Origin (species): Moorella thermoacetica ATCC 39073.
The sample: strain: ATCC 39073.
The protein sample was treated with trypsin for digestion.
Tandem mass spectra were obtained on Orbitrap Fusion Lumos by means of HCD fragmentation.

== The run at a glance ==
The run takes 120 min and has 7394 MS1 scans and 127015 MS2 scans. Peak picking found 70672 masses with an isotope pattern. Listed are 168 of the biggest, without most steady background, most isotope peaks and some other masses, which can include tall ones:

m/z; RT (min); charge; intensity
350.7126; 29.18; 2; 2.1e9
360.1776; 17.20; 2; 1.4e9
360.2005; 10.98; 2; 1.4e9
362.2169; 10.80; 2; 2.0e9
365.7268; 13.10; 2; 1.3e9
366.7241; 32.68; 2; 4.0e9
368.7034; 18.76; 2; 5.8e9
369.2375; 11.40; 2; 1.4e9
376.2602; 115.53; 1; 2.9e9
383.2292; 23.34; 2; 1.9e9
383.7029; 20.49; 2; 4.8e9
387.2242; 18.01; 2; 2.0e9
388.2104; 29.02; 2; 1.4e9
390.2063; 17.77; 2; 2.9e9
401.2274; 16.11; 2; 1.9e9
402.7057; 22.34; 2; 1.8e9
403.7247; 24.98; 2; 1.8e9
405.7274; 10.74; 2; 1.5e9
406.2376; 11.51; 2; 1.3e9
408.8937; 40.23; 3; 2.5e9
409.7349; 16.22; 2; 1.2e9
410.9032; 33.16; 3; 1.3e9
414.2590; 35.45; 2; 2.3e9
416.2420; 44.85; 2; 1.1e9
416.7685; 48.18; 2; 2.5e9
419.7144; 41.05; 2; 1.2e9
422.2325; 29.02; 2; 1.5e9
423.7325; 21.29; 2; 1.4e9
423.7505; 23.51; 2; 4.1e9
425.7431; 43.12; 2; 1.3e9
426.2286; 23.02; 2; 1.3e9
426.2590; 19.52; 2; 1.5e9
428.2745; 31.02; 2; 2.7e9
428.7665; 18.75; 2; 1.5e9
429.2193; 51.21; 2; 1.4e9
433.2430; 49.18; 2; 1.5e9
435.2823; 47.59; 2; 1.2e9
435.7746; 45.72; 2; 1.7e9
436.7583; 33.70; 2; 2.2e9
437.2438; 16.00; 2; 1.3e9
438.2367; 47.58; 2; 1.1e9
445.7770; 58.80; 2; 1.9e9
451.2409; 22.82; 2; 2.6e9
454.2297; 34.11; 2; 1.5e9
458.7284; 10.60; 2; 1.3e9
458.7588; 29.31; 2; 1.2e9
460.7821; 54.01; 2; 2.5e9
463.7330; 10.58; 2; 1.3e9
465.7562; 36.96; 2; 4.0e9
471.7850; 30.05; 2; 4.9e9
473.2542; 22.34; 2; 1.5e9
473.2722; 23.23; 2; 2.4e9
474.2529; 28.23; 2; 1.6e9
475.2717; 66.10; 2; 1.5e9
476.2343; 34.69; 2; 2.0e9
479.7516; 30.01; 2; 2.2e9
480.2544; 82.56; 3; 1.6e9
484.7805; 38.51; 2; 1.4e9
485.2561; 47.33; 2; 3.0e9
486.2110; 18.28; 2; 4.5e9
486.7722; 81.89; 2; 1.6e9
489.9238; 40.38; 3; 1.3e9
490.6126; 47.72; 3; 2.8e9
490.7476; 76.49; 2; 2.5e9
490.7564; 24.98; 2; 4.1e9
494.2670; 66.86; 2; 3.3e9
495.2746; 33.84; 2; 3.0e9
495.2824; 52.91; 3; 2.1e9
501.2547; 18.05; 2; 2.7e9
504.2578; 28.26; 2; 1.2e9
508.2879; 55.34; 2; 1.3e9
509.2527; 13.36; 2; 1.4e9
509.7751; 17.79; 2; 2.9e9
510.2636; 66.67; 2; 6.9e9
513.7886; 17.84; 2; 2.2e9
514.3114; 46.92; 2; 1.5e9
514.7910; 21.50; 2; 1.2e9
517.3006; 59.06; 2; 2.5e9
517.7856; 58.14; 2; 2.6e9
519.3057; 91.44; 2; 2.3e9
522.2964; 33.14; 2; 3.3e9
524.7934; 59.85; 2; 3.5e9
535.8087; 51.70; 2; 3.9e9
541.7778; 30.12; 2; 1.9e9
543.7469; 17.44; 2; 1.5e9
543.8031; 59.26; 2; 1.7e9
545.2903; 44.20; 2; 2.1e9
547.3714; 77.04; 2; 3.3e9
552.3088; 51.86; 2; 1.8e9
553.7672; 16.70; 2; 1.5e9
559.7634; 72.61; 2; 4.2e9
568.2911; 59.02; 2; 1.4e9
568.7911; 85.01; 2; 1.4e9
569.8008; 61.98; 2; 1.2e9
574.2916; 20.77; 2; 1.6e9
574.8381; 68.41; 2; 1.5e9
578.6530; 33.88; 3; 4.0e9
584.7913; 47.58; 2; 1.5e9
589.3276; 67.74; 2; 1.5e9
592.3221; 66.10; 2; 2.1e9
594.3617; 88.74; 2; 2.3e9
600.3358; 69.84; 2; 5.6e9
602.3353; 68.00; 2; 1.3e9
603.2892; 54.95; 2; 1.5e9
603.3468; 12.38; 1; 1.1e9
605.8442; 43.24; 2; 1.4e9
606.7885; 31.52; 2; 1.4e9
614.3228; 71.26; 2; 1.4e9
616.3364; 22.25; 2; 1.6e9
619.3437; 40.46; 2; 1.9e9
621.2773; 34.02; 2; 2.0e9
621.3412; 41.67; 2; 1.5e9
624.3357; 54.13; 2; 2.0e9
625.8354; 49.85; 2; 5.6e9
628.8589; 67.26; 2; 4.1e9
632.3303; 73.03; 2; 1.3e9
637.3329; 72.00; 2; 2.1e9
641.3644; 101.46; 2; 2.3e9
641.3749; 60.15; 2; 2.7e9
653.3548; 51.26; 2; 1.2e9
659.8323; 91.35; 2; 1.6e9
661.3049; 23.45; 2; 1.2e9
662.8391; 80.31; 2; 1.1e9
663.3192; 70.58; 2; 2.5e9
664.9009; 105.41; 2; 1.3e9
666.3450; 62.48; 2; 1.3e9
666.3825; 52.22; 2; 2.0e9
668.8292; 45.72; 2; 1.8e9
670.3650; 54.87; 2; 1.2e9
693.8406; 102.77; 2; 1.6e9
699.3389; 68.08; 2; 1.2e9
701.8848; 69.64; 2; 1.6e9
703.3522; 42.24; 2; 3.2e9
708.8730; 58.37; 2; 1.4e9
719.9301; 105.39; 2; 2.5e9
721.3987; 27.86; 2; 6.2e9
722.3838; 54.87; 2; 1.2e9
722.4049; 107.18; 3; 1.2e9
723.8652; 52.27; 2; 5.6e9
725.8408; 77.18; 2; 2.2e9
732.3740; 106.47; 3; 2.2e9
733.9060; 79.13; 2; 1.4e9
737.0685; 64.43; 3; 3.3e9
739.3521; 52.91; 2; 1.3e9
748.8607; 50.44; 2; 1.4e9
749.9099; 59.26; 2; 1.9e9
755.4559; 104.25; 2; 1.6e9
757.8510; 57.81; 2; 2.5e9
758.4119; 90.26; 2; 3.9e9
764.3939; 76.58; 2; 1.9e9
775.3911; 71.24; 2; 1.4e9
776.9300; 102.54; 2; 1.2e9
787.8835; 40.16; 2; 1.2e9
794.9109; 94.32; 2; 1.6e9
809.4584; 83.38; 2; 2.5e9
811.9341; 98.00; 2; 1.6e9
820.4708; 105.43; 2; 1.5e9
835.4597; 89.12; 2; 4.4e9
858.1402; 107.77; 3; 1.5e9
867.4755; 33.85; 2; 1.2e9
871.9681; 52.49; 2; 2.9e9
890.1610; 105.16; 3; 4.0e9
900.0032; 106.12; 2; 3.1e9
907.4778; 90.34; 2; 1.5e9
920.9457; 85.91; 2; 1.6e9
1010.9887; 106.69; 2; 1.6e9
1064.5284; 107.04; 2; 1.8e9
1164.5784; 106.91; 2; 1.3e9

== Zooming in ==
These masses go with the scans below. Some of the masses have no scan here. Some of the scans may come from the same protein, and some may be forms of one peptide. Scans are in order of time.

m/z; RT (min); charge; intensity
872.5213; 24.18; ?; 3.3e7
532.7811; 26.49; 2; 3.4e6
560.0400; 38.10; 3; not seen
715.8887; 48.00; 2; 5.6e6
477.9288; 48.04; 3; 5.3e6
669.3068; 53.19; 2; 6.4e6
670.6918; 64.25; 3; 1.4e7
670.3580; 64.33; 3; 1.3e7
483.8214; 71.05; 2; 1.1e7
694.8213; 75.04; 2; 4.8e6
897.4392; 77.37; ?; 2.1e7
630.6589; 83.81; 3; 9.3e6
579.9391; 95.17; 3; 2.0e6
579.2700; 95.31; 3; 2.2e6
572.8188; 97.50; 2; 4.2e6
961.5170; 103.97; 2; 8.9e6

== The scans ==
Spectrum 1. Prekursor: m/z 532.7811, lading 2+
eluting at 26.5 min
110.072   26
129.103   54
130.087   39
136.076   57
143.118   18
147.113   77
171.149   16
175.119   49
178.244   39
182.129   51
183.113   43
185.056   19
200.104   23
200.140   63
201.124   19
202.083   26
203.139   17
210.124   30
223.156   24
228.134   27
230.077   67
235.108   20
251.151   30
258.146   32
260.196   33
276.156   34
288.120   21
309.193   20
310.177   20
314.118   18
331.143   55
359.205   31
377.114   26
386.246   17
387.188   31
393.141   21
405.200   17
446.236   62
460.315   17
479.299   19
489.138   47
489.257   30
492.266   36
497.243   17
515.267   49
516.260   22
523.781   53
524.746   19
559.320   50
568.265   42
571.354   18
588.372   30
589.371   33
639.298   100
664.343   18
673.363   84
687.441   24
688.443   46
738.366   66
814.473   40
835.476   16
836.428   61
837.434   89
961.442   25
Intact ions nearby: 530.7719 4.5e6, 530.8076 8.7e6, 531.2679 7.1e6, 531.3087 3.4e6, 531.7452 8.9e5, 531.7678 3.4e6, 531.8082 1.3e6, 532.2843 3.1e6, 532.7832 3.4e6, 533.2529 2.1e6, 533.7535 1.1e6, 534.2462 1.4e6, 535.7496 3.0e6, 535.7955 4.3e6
Likeliest peptide: QVVVAYEEK - probable
What each peak is:
| m/z | ion |
|---|---|
| 129.103 | y1-18 |
| 130.087 | y1-17 |
| 136.076 | immonium Y |
| 147.113 | y1 |
| 200.140 | a2 |
| 210.124 | b2-18 |
| 228.134 | b2 |
| 258.146 | y2-18 |
| 276.156 | y2 |
| 309.193 | b3-18 |
| 310.177 | b3-17 |
| 387.188 | y3-18 |
| 405.200 | y3 |
| 479.299 | b5-18 |
| 523.781 | parent-18^2+ |
| 568.265 | y4 |
| 639.298 | y5 |
| 738.366 | y6 |
| 837.434 | y7 |
Probable co-eluting peptide: NDYNLSPSR/2 at m/z 533.25, with y1 175.119, b2 230.077, y3 359.205, b3 393.141, y4 446.236, y5 559.320, y6 673.363, y7 836.428

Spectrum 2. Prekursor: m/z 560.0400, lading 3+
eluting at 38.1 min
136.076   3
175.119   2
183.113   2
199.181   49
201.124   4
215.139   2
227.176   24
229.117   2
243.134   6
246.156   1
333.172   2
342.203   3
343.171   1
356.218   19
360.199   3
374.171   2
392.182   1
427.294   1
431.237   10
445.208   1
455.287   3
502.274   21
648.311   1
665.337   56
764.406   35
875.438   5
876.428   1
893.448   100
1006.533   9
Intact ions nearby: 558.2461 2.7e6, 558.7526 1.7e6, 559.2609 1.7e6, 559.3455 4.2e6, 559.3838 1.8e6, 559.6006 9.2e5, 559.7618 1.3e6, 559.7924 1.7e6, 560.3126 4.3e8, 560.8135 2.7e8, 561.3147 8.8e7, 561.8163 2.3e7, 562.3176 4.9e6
Likeliest peptide: no peptide assigned
Several fragments fit a peptide of similar m/z: IIEVYAANAR/2 at m/z 560.31, with y1 175.119, b2 227.176, y2 246.156, b3 356.218, y3 360.199, y4 431.237, b4 455.287, y5 502.274, y6 665.337, y7 764.406, y8 893.448, y9 1006.533

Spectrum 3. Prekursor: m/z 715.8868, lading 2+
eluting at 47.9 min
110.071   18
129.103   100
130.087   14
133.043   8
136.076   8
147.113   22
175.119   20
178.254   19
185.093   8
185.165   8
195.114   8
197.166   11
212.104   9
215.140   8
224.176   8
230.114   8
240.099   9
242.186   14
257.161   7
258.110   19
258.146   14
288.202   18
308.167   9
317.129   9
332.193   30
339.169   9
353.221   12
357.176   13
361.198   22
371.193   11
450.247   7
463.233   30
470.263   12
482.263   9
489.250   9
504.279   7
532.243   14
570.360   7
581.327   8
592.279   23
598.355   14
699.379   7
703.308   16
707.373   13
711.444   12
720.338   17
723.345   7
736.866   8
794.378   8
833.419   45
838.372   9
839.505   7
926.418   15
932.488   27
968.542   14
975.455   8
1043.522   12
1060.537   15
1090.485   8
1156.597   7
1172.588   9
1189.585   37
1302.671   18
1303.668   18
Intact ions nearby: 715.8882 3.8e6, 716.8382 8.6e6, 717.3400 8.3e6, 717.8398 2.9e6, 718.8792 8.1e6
Likeliest peptide: KLEQVLQEMGQK - secure
What each peak is:
| m/z | ion |
|---|---|
| 129.103 | y1-18 |
| 130.087 | y1-17 |
| 147.113 | y1 |
| 224.176 | b2-18 |
| 230.114 | internal EQ-28 |
| 240.099 | internal EQ-18 |
| 242.186 | b2 |
| 257.161 | y2-18 |
| 258.110 | internal EQ |
| 258.146 | y2-17 |
| 317.129 | internal MGQ |
| 332.193 | y3 |
| 339.169 | internal EQV-18 |
| 353.221 | b3-18 |
| 357.176 | internal EQV |
| 371.193 | internal LEQ |
| 463.233 | y4 |
| 470.263 | internal LEQV |
| 482.263 | b4-17 |
| 570.360 | a5 |
| 581.327 | b5-17 |
| 592.279 | y5 |
| 598.355 | b5 |
| 703.308 | y6-17 |
| 707.373 | parent-17^2+ |
| 711.444 | b6 |
| 720.338 | y6 |
| 833.419 | y7 |
| 839.505 | b7 |
| 932.488 | y8 |
| 968.542 | b8 |
| 1043.522 | y9-17 |
| 1060.537 | y9 |
| 1156.597 | b10 |
| 1189.585 | y10 |
| 1302.671 | y11 |
| 1303.668 | y11 isotope |

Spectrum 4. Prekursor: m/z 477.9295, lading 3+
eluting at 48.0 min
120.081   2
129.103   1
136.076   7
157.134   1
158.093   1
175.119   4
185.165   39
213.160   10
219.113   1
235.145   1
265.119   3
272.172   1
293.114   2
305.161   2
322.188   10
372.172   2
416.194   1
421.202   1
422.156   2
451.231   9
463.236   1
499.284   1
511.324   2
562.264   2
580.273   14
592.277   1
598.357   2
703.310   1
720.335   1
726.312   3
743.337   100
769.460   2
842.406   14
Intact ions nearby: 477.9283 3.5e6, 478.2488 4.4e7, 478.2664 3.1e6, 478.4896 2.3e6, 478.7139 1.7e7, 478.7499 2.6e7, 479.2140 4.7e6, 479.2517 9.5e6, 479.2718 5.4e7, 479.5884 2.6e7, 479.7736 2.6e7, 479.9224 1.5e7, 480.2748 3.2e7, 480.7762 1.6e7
Likeliest peptide: KLEQVLQEMGQK with an M+1 precursor - probable
What each peak is:
| m/z | ion |
|---|---|
| 129.103 | y1-18 |
| 463.236 | y4 |
| 499.284 | b4 |
| 592.277 | y5 |
| 598.357 | b5 |
| 703.310 | y6-17 |
| 720.335 | y6 |

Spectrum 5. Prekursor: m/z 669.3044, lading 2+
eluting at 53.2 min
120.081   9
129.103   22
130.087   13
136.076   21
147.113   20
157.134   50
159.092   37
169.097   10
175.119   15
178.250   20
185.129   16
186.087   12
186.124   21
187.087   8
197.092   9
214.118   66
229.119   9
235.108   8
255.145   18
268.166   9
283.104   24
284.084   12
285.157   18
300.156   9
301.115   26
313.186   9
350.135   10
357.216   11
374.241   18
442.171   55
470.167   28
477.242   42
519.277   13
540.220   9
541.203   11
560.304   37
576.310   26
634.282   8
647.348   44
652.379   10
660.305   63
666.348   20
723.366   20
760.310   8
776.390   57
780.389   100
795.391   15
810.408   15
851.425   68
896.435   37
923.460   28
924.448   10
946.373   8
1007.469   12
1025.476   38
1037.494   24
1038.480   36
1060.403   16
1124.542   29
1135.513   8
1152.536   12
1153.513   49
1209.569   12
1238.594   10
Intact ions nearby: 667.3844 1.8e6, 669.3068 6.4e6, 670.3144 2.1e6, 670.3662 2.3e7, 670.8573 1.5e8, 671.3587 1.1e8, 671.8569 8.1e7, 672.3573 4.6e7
Likeliest peptide: QGDWAGYGENLK - probable
What each peak is:
| m/z | ion |
|---|---|
| 129.103 | y1-18 |
| 130.087 | y1-17 |
| 136.076 | immonium Y |
| 147.113 | y1 |
| 159.092 | immonium W |
| 186.087 | b2 |
| 283.104 | b3-18 |
| 284.084 | b3-17 |
| 301.115 | b3 |
| 350.135 | internal YGE |
| 357.216 | y3-17 |
| 374.241 | y3 |
| 470.167 | b4-17 |
| 540.220 | b5-18 |
| 541.203 | b5-17 |
| 560.304 | y5 |
| 660.305 | parent-18^2+ |
| 723.366 | y6 |
| 760.310 | b7-18 |
| 780.389 | y7 |
| 851.425 | y8 |
| 946.373 | b9-18 |
| 1037.494 | y9 |
| 1060.403 | b10-18 |
| 1135.513 | y10-17 |
| 1152.536 | y10 |

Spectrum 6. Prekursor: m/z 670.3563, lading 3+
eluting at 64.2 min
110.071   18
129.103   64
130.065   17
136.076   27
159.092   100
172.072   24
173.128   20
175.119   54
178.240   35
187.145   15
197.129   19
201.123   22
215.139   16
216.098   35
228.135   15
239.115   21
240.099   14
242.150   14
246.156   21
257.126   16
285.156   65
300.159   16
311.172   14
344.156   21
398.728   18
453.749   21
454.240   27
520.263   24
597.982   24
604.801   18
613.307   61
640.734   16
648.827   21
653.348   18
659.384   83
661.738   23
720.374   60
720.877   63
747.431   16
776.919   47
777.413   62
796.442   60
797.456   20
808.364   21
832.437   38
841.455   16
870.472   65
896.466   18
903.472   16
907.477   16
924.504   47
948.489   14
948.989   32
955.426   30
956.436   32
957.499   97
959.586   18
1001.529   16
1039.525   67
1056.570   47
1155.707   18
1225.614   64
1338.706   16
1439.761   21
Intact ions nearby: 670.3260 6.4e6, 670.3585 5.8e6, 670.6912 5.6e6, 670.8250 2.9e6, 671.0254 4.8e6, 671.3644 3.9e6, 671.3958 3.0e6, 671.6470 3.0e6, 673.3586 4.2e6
Likeliest peptide: ISQQLTLWDQHGSQVIR - secure
What each peak is:
| m/z | ion |
|---|---|
| 110.071 | immonium H |
| 159.092 | immonium W |
| 173.128 | a2 |
| 175.119 | y1 |
| 187.145 | internal LT-28 |
| 197.129 | internal LT-18 |
| 201.123 | b2 |
| 215.139 | internal LT |
| 216.098 | internal SQ |
| 228.135 | internal QV |
| 242.150 | internal QL |
| 257.126 | internal QQ |
| 311.172 | b3-18 |
| 344.156 | internal SQQ |
| 398.728 | y7^2+ |
| 453.749 | y8-18^2+ |
| 454.240 | y8-17^2+ |
| 520.263 | y9^2+ |
| 604.801 | y10-17^2+ |
| 613.307 | y10^2+ |
| 659.384 | y6 |
| 720.374 | y12^2+ |
| 720.877 | y12^2+ isotope |
| 776.919 | y13^2+ |
| 777.413 | y13^2+ isotope |
| 796.442 | y7 |
| 832.437 | y14-17^2+ |
| 896.466 | y15-17^2+ |
| 907.477 | y8-17 |
| 924.504 | y8 |
| 948.489 | y16^2+ |
| 948.989 | y16^2+ isotope |
| 1039.525 | y9 |
| 1225.614 | y10 |
| 1338.706 | y11 |
| 1439.761 | y12 |
Probable co-eluting peptide: GNIVSPEEIINR/2 at m/z 670.86, with b2 172.072, b3 285.156, y7 870.472, y8 957.499, y9 1056.570

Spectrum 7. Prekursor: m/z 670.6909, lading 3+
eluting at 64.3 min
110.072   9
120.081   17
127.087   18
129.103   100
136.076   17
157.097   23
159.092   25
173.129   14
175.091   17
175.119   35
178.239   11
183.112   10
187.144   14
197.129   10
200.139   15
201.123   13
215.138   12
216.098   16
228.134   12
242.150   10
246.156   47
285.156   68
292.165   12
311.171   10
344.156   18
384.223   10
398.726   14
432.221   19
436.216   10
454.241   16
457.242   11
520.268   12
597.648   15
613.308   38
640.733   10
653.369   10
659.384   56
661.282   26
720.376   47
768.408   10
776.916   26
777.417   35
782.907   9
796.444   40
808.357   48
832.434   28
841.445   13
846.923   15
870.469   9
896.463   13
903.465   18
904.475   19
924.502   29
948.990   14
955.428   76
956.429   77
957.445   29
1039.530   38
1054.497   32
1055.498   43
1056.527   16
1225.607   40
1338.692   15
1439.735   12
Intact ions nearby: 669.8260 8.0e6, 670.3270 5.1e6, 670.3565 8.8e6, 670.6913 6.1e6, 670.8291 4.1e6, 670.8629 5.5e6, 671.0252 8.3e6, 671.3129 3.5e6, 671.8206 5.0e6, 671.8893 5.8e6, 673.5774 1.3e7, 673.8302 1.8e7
Likeliest peptide: ISQQLTLWDQHGSQVIR with an M+1 precursor - secure
What each peak is:
| m/z | ion |
|---|---|
| 110.072 | immonium H |
| 159.092 | immonium W |
| 173.129 | a2 |
| 175.119 | y1 |
| 183.112 | b2-18 |
| 201.123 | b2 |
| 311.171 | b3-18 |
| 344.156 | internal SQQ |
| 398.726 | y7^2+ |
| 454.241 | y8-17^2+ |
| 457.242 | b4 |
| 520.268 | y9^2+ |
| 613.308 | y10^2+ |
| 653.369 | b6-18 |
| 659.384 | y6 |
| 720.376 | y12^2+ |
| 768.408 | y13-17^2+ |
| 776.916 | y13^2+ |
| 777.417 | y13^2+ isotope |
| 796.444 | y7 |
| 832.434 | y14-17^2+ |
| 896.463 | y15-17^2+ |
| 924.502 | y8 |
| 1039.530 | y9 |
| 1225.607 | y10 |
| 1338.692 | y11 |
| 1439.735 | y12 |

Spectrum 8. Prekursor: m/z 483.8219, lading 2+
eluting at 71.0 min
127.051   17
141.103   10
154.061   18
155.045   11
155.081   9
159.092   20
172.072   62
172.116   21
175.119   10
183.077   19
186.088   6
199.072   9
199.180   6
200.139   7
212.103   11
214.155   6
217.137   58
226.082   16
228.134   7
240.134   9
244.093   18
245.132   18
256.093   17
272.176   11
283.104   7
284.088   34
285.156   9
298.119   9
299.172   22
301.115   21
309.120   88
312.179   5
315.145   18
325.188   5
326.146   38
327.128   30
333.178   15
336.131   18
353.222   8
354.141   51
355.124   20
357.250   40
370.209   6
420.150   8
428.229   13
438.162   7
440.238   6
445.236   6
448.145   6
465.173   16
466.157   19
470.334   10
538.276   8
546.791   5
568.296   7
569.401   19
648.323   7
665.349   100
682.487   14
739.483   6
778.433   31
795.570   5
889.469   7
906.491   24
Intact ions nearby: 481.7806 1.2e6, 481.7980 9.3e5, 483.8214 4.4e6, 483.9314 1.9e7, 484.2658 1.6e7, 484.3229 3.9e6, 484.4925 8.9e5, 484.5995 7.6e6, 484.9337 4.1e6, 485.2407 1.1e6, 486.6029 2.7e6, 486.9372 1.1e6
Likeliest peptide: GNLLVIPIK - secure
What each peak is:
| m/z | ion |
|---|---|
| 154.061 | b2-18 |
| 155.045 | b2-17 |
| 172.072 | b2 |
| 285.156 | b3 |
| 357.250 | y3 |
| 470.334 | y4 |
| 569.401 | y5 |
| 682.487 | y6 |
| 795.570 | y7 |
Probable co-eluting peptide: MLLWQLPQQHR/3 at m/z 483.93, with y1 175.119, b2 245.132, y2 312.179, y3 440.238, y4 568.296, y5 665.349, y6 778.433, y7 906.491

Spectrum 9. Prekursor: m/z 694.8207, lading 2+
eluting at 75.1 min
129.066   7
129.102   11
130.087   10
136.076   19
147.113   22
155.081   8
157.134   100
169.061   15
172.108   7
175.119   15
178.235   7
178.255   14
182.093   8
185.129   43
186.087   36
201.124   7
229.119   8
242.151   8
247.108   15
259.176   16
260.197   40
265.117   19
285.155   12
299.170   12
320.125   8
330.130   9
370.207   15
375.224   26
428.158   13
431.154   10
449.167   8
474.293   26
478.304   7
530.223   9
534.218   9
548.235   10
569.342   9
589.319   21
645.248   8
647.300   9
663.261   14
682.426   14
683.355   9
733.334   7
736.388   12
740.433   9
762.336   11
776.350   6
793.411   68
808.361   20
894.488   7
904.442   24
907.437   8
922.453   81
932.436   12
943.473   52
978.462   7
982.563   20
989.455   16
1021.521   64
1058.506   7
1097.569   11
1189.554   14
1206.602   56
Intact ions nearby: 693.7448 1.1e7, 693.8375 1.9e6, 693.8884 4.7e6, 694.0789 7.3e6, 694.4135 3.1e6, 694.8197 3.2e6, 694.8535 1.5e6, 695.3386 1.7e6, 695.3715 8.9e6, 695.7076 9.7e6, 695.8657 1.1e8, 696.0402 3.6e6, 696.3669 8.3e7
Likeliest peptide: QAMDPYYTLMR - probable
What each peak is:
| m/z | ion |
|---|---|
| 136.076 | immonium Y |
| 172.108 | a2 |
| 175.119 | y1 |
| 182.093 | b2-18 |
| 428.158 | b4-18 |
| 683.355 | y5 |
| 943.473 | y7 |
| 1058.506 | y8 |
| 1189.554 | y9 |

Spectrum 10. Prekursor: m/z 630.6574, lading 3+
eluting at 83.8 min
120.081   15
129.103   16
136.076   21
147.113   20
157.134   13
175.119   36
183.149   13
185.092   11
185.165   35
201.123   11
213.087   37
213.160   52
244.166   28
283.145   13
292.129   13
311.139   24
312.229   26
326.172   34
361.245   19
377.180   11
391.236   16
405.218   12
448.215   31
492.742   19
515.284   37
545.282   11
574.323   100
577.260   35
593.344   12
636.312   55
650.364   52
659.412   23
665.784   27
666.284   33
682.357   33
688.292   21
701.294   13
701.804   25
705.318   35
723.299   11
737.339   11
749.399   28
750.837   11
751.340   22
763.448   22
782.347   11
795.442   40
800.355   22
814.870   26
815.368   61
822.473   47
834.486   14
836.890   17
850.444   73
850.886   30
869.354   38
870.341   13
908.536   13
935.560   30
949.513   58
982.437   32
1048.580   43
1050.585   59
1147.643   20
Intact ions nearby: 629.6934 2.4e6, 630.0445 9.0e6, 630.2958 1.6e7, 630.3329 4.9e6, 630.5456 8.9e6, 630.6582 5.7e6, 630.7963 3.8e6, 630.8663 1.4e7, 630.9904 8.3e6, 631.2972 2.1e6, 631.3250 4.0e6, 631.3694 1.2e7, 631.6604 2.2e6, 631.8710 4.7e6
Likeliest peptide: NDGPHYGQLLLYQFPK - probable
What each peak is:
| m/z | ion |
|---|---|
| 120.081 | immonium F |
| 129.103 | y1-18 |
| 136.076 | immonium Y |
| 147.113 | y1 |
| 244.166 | y2 |
| 391.236 | y3 |
| 682.357 | y5 |
| 795.442 | y6 |
| 869.354 | b8 |
| 982.437 | b9 |
Probable co-eluting peptide: VLVVTIGAFGER/2 at m/z 630.87, with y1 175.119, b2 213.160, b3 312.229, y6 636.312, y7 749.399, y8 850.444, y9 949.513, y10 1048.580

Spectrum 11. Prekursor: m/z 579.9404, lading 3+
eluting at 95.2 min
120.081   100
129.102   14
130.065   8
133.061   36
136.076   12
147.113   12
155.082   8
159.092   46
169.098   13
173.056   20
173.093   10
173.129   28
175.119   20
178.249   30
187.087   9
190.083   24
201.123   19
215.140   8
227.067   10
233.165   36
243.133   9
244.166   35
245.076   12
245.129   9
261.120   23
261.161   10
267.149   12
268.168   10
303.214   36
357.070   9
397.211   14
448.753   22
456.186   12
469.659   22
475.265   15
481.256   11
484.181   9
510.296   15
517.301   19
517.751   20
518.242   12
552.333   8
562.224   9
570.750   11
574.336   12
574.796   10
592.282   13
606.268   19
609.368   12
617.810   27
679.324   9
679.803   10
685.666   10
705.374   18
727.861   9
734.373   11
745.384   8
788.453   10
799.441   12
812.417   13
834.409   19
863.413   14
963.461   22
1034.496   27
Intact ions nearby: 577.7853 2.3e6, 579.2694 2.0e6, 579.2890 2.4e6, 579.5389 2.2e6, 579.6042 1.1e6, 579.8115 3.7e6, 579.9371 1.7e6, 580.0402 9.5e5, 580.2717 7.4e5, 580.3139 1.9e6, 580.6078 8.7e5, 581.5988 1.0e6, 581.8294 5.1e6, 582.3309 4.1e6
Likeliest peptide: EDAWSIAEEMVGDKR with an M+2 precursor - secure
What each peak is:
| m/z | ion |
|---|---|
| 159.092 | immonium W |
| 175.119 | y1 |
| 227.067 | b2-18 |
| 245.076 | b2 |
| 303.214 | y2 |
| 475.265 | y4 |
| 484.181 | b4-18 |
| 517.751 | y9^2+ |
| 574.336 | y5 |
| 617.810 | y11^2+ |
| 705.374 | y6 |
| 834.409 | y7 |
| 963.461 | y8 |
| 1034.496 | y9 |

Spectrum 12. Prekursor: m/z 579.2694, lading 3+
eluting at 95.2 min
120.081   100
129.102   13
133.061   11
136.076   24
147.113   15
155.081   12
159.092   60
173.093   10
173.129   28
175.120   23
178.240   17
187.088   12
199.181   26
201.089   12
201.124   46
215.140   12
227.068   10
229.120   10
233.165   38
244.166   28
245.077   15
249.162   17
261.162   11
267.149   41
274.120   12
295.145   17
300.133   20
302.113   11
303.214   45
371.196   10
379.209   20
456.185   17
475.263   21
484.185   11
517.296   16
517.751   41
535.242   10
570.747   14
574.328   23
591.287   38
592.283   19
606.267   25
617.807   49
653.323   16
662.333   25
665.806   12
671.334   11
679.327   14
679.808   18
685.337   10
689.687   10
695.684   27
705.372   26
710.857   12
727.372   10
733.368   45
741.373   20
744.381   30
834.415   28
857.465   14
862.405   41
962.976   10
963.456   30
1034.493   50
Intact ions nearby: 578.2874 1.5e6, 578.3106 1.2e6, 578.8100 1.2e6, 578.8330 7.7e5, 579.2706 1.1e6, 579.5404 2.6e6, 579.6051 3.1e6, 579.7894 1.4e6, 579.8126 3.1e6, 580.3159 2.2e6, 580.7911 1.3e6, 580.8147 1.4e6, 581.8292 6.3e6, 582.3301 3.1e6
Likeliest peptide: EDAWSIAEEMVGDKR - secure
What each peak is:
| m/z | ion |
|---|---|
| 159.092 | immonium W |
| 175.120 | y1 |
| 227.068 | b2-18 |
| 245.077 | b2 |
| 303.214 | y2 |
| 475.263 | y4 |
| 484.185 | b4-18 |
| 517.751 | y9^2+ |
| 574.328 | y5 |
| 617.807 | y11^2+ |
| 705.372 | y6 |
| 834.415 | y7 |
| 963.456 | y8 |
| 1034.493 | y9 |

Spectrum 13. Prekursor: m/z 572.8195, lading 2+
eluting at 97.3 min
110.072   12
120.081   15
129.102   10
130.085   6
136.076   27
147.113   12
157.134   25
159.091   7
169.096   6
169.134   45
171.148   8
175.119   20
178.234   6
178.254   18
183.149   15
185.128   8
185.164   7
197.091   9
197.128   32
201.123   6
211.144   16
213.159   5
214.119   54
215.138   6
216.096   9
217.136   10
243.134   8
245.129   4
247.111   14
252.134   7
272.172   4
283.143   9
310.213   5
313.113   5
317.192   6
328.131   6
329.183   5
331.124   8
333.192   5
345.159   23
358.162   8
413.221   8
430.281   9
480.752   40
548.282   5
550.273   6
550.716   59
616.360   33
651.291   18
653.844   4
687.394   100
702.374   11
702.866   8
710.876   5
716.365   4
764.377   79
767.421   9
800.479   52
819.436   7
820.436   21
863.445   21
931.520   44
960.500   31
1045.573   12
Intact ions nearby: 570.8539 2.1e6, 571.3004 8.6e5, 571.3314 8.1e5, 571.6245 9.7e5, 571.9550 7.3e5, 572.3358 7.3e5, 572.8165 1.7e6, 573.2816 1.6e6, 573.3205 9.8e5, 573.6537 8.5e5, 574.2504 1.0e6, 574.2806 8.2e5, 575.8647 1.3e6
Likeliest peptide: VNMIAWLAAR - secure
What each peak is:
| m/z | ion |
|---|---|
| 159.091 | immonium W |
| 175.119 | y1 |
| 197.091 | b2-17 |
| 214.119 | b2 |
| 317.192 | y3 |
| 328.131 | b3-17 |
| 345.159 | b3 |
| 430.281 | y4 |
| 616.360 | y5 |
| 687.394 | y6 |
| 800.479 | y7 |
| 931.520 | y8 |
| 1045.573 | y9 |

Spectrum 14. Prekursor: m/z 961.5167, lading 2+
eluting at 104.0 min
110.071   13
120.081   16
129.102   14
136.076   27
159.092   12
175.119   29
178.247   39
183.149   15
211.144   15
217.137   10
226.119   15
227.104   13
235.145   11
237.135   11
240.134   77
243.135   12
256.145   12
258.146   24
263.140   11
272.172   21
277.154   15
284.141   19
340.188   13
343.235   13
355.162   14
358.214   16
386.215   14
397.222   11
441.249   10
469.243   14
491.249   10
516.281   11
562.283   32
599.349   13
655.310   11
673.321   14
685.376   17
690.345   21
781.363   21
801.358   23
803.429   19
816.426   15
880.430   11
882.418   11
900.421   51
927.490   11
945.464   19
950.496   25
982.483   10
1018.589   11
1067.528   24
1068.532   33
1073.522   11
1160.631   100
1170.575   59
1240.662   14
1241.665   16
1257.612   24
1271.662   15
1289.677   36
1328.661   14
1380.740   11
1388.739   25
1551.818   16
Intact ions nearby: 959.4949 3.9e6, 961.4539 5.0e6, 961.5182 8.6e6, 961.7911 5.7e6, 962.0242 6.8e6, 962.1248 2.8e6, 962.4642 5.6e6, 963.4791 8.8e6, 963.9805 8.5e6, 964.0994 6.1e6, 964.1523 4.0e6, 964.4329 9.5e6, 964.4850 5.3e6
Likeliest peptide: GSLLYVEPIFLQAQESK - secure
What each peak is:
| m/z | ion |
|---|---|
| 120.081 | immonium F |
| 129.102 | y1-18 |
| 136.076 | immonium Y |
| 240.134 | b3-18 |
| 258.146 | b3 |
| 340.188 | internal EPI |
| 358.214 | internal PIF |
| 441.249 | internal LQAQ |
| 491.249 | y4 |
| 516.281 | b5-18 |
| 562.283 | y5 |
| 673.321 | y6-17 |
| 690.345 | y6 |
| 803.429 | y7 |
| 950.496 | y8 |
| 1160.631 | y10 |
| 1271.662 | y11-18 |
| 1289.677 | y11 |
| 1388.739 | y12 |
| 1551.818 | y13 |
Probable co-eluting peptide: VHSTFDNVPWLEEASPQEMWINPR/3 at m/z 961.46, with y1 175.119, b2 237.135, y2 272.172, y3 386.215, y5 685.376, b7 801.358, y6 816.426, b8 900.421, y7 945.464, y8 1073.522, y9 1170.575, y10 1257.612

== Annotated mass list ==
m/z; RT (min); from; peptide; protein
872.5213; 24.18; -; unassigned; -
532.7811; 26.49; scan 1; QVVVAYEEK; Moth_1139
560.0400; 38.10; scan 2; unassigned; -
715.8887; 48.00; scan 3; KLEQVLQEMGQK; Moth_1139
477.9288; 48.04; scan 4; KLEQVLQEMGQK with an M+1 precursor; Moth_1139
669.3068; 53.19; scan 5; QGDWAGYGENLK; Moth_1139
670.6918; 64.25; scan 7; ISQQLTLWDQHGSQVIR with an M+1 precursor; Moth_1139
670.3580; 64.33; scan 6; ISQQLTLWDQHGSQVIR; Moth_1139
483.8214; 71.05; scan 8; GNLLVIPIK; Moth_1139
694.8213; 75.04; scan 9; QAMDPYYTLMR; Moth_1139
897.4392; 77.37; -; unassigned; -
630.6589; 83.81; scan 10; NDGPHYGQLLLYQFPK; Moth_1139
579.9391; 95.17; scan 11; EDAWSIAEEMVGDKR with an M+2 precursor; Moth_1139
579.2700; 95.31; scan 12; EDAWSIAEEMVGDKR; Moth_1139
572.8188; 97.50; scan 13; VNMIAWLAAR; Moth_1139
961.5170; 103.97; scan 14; GSLLYVEPIFLQAQESK; Moth_1139

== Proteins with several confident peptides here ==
- Scans 1, 3, 4, 5, 6, 7, 8, 9, 10, 11, 12, 13 and 14: 10 peptides of UPF0182 protein Moth_1139 (Moth_1139, Q2RJD6). These scans cover residues 676-701, 722-747, 767-809, 815-823 and 883-906 of its 909 residues.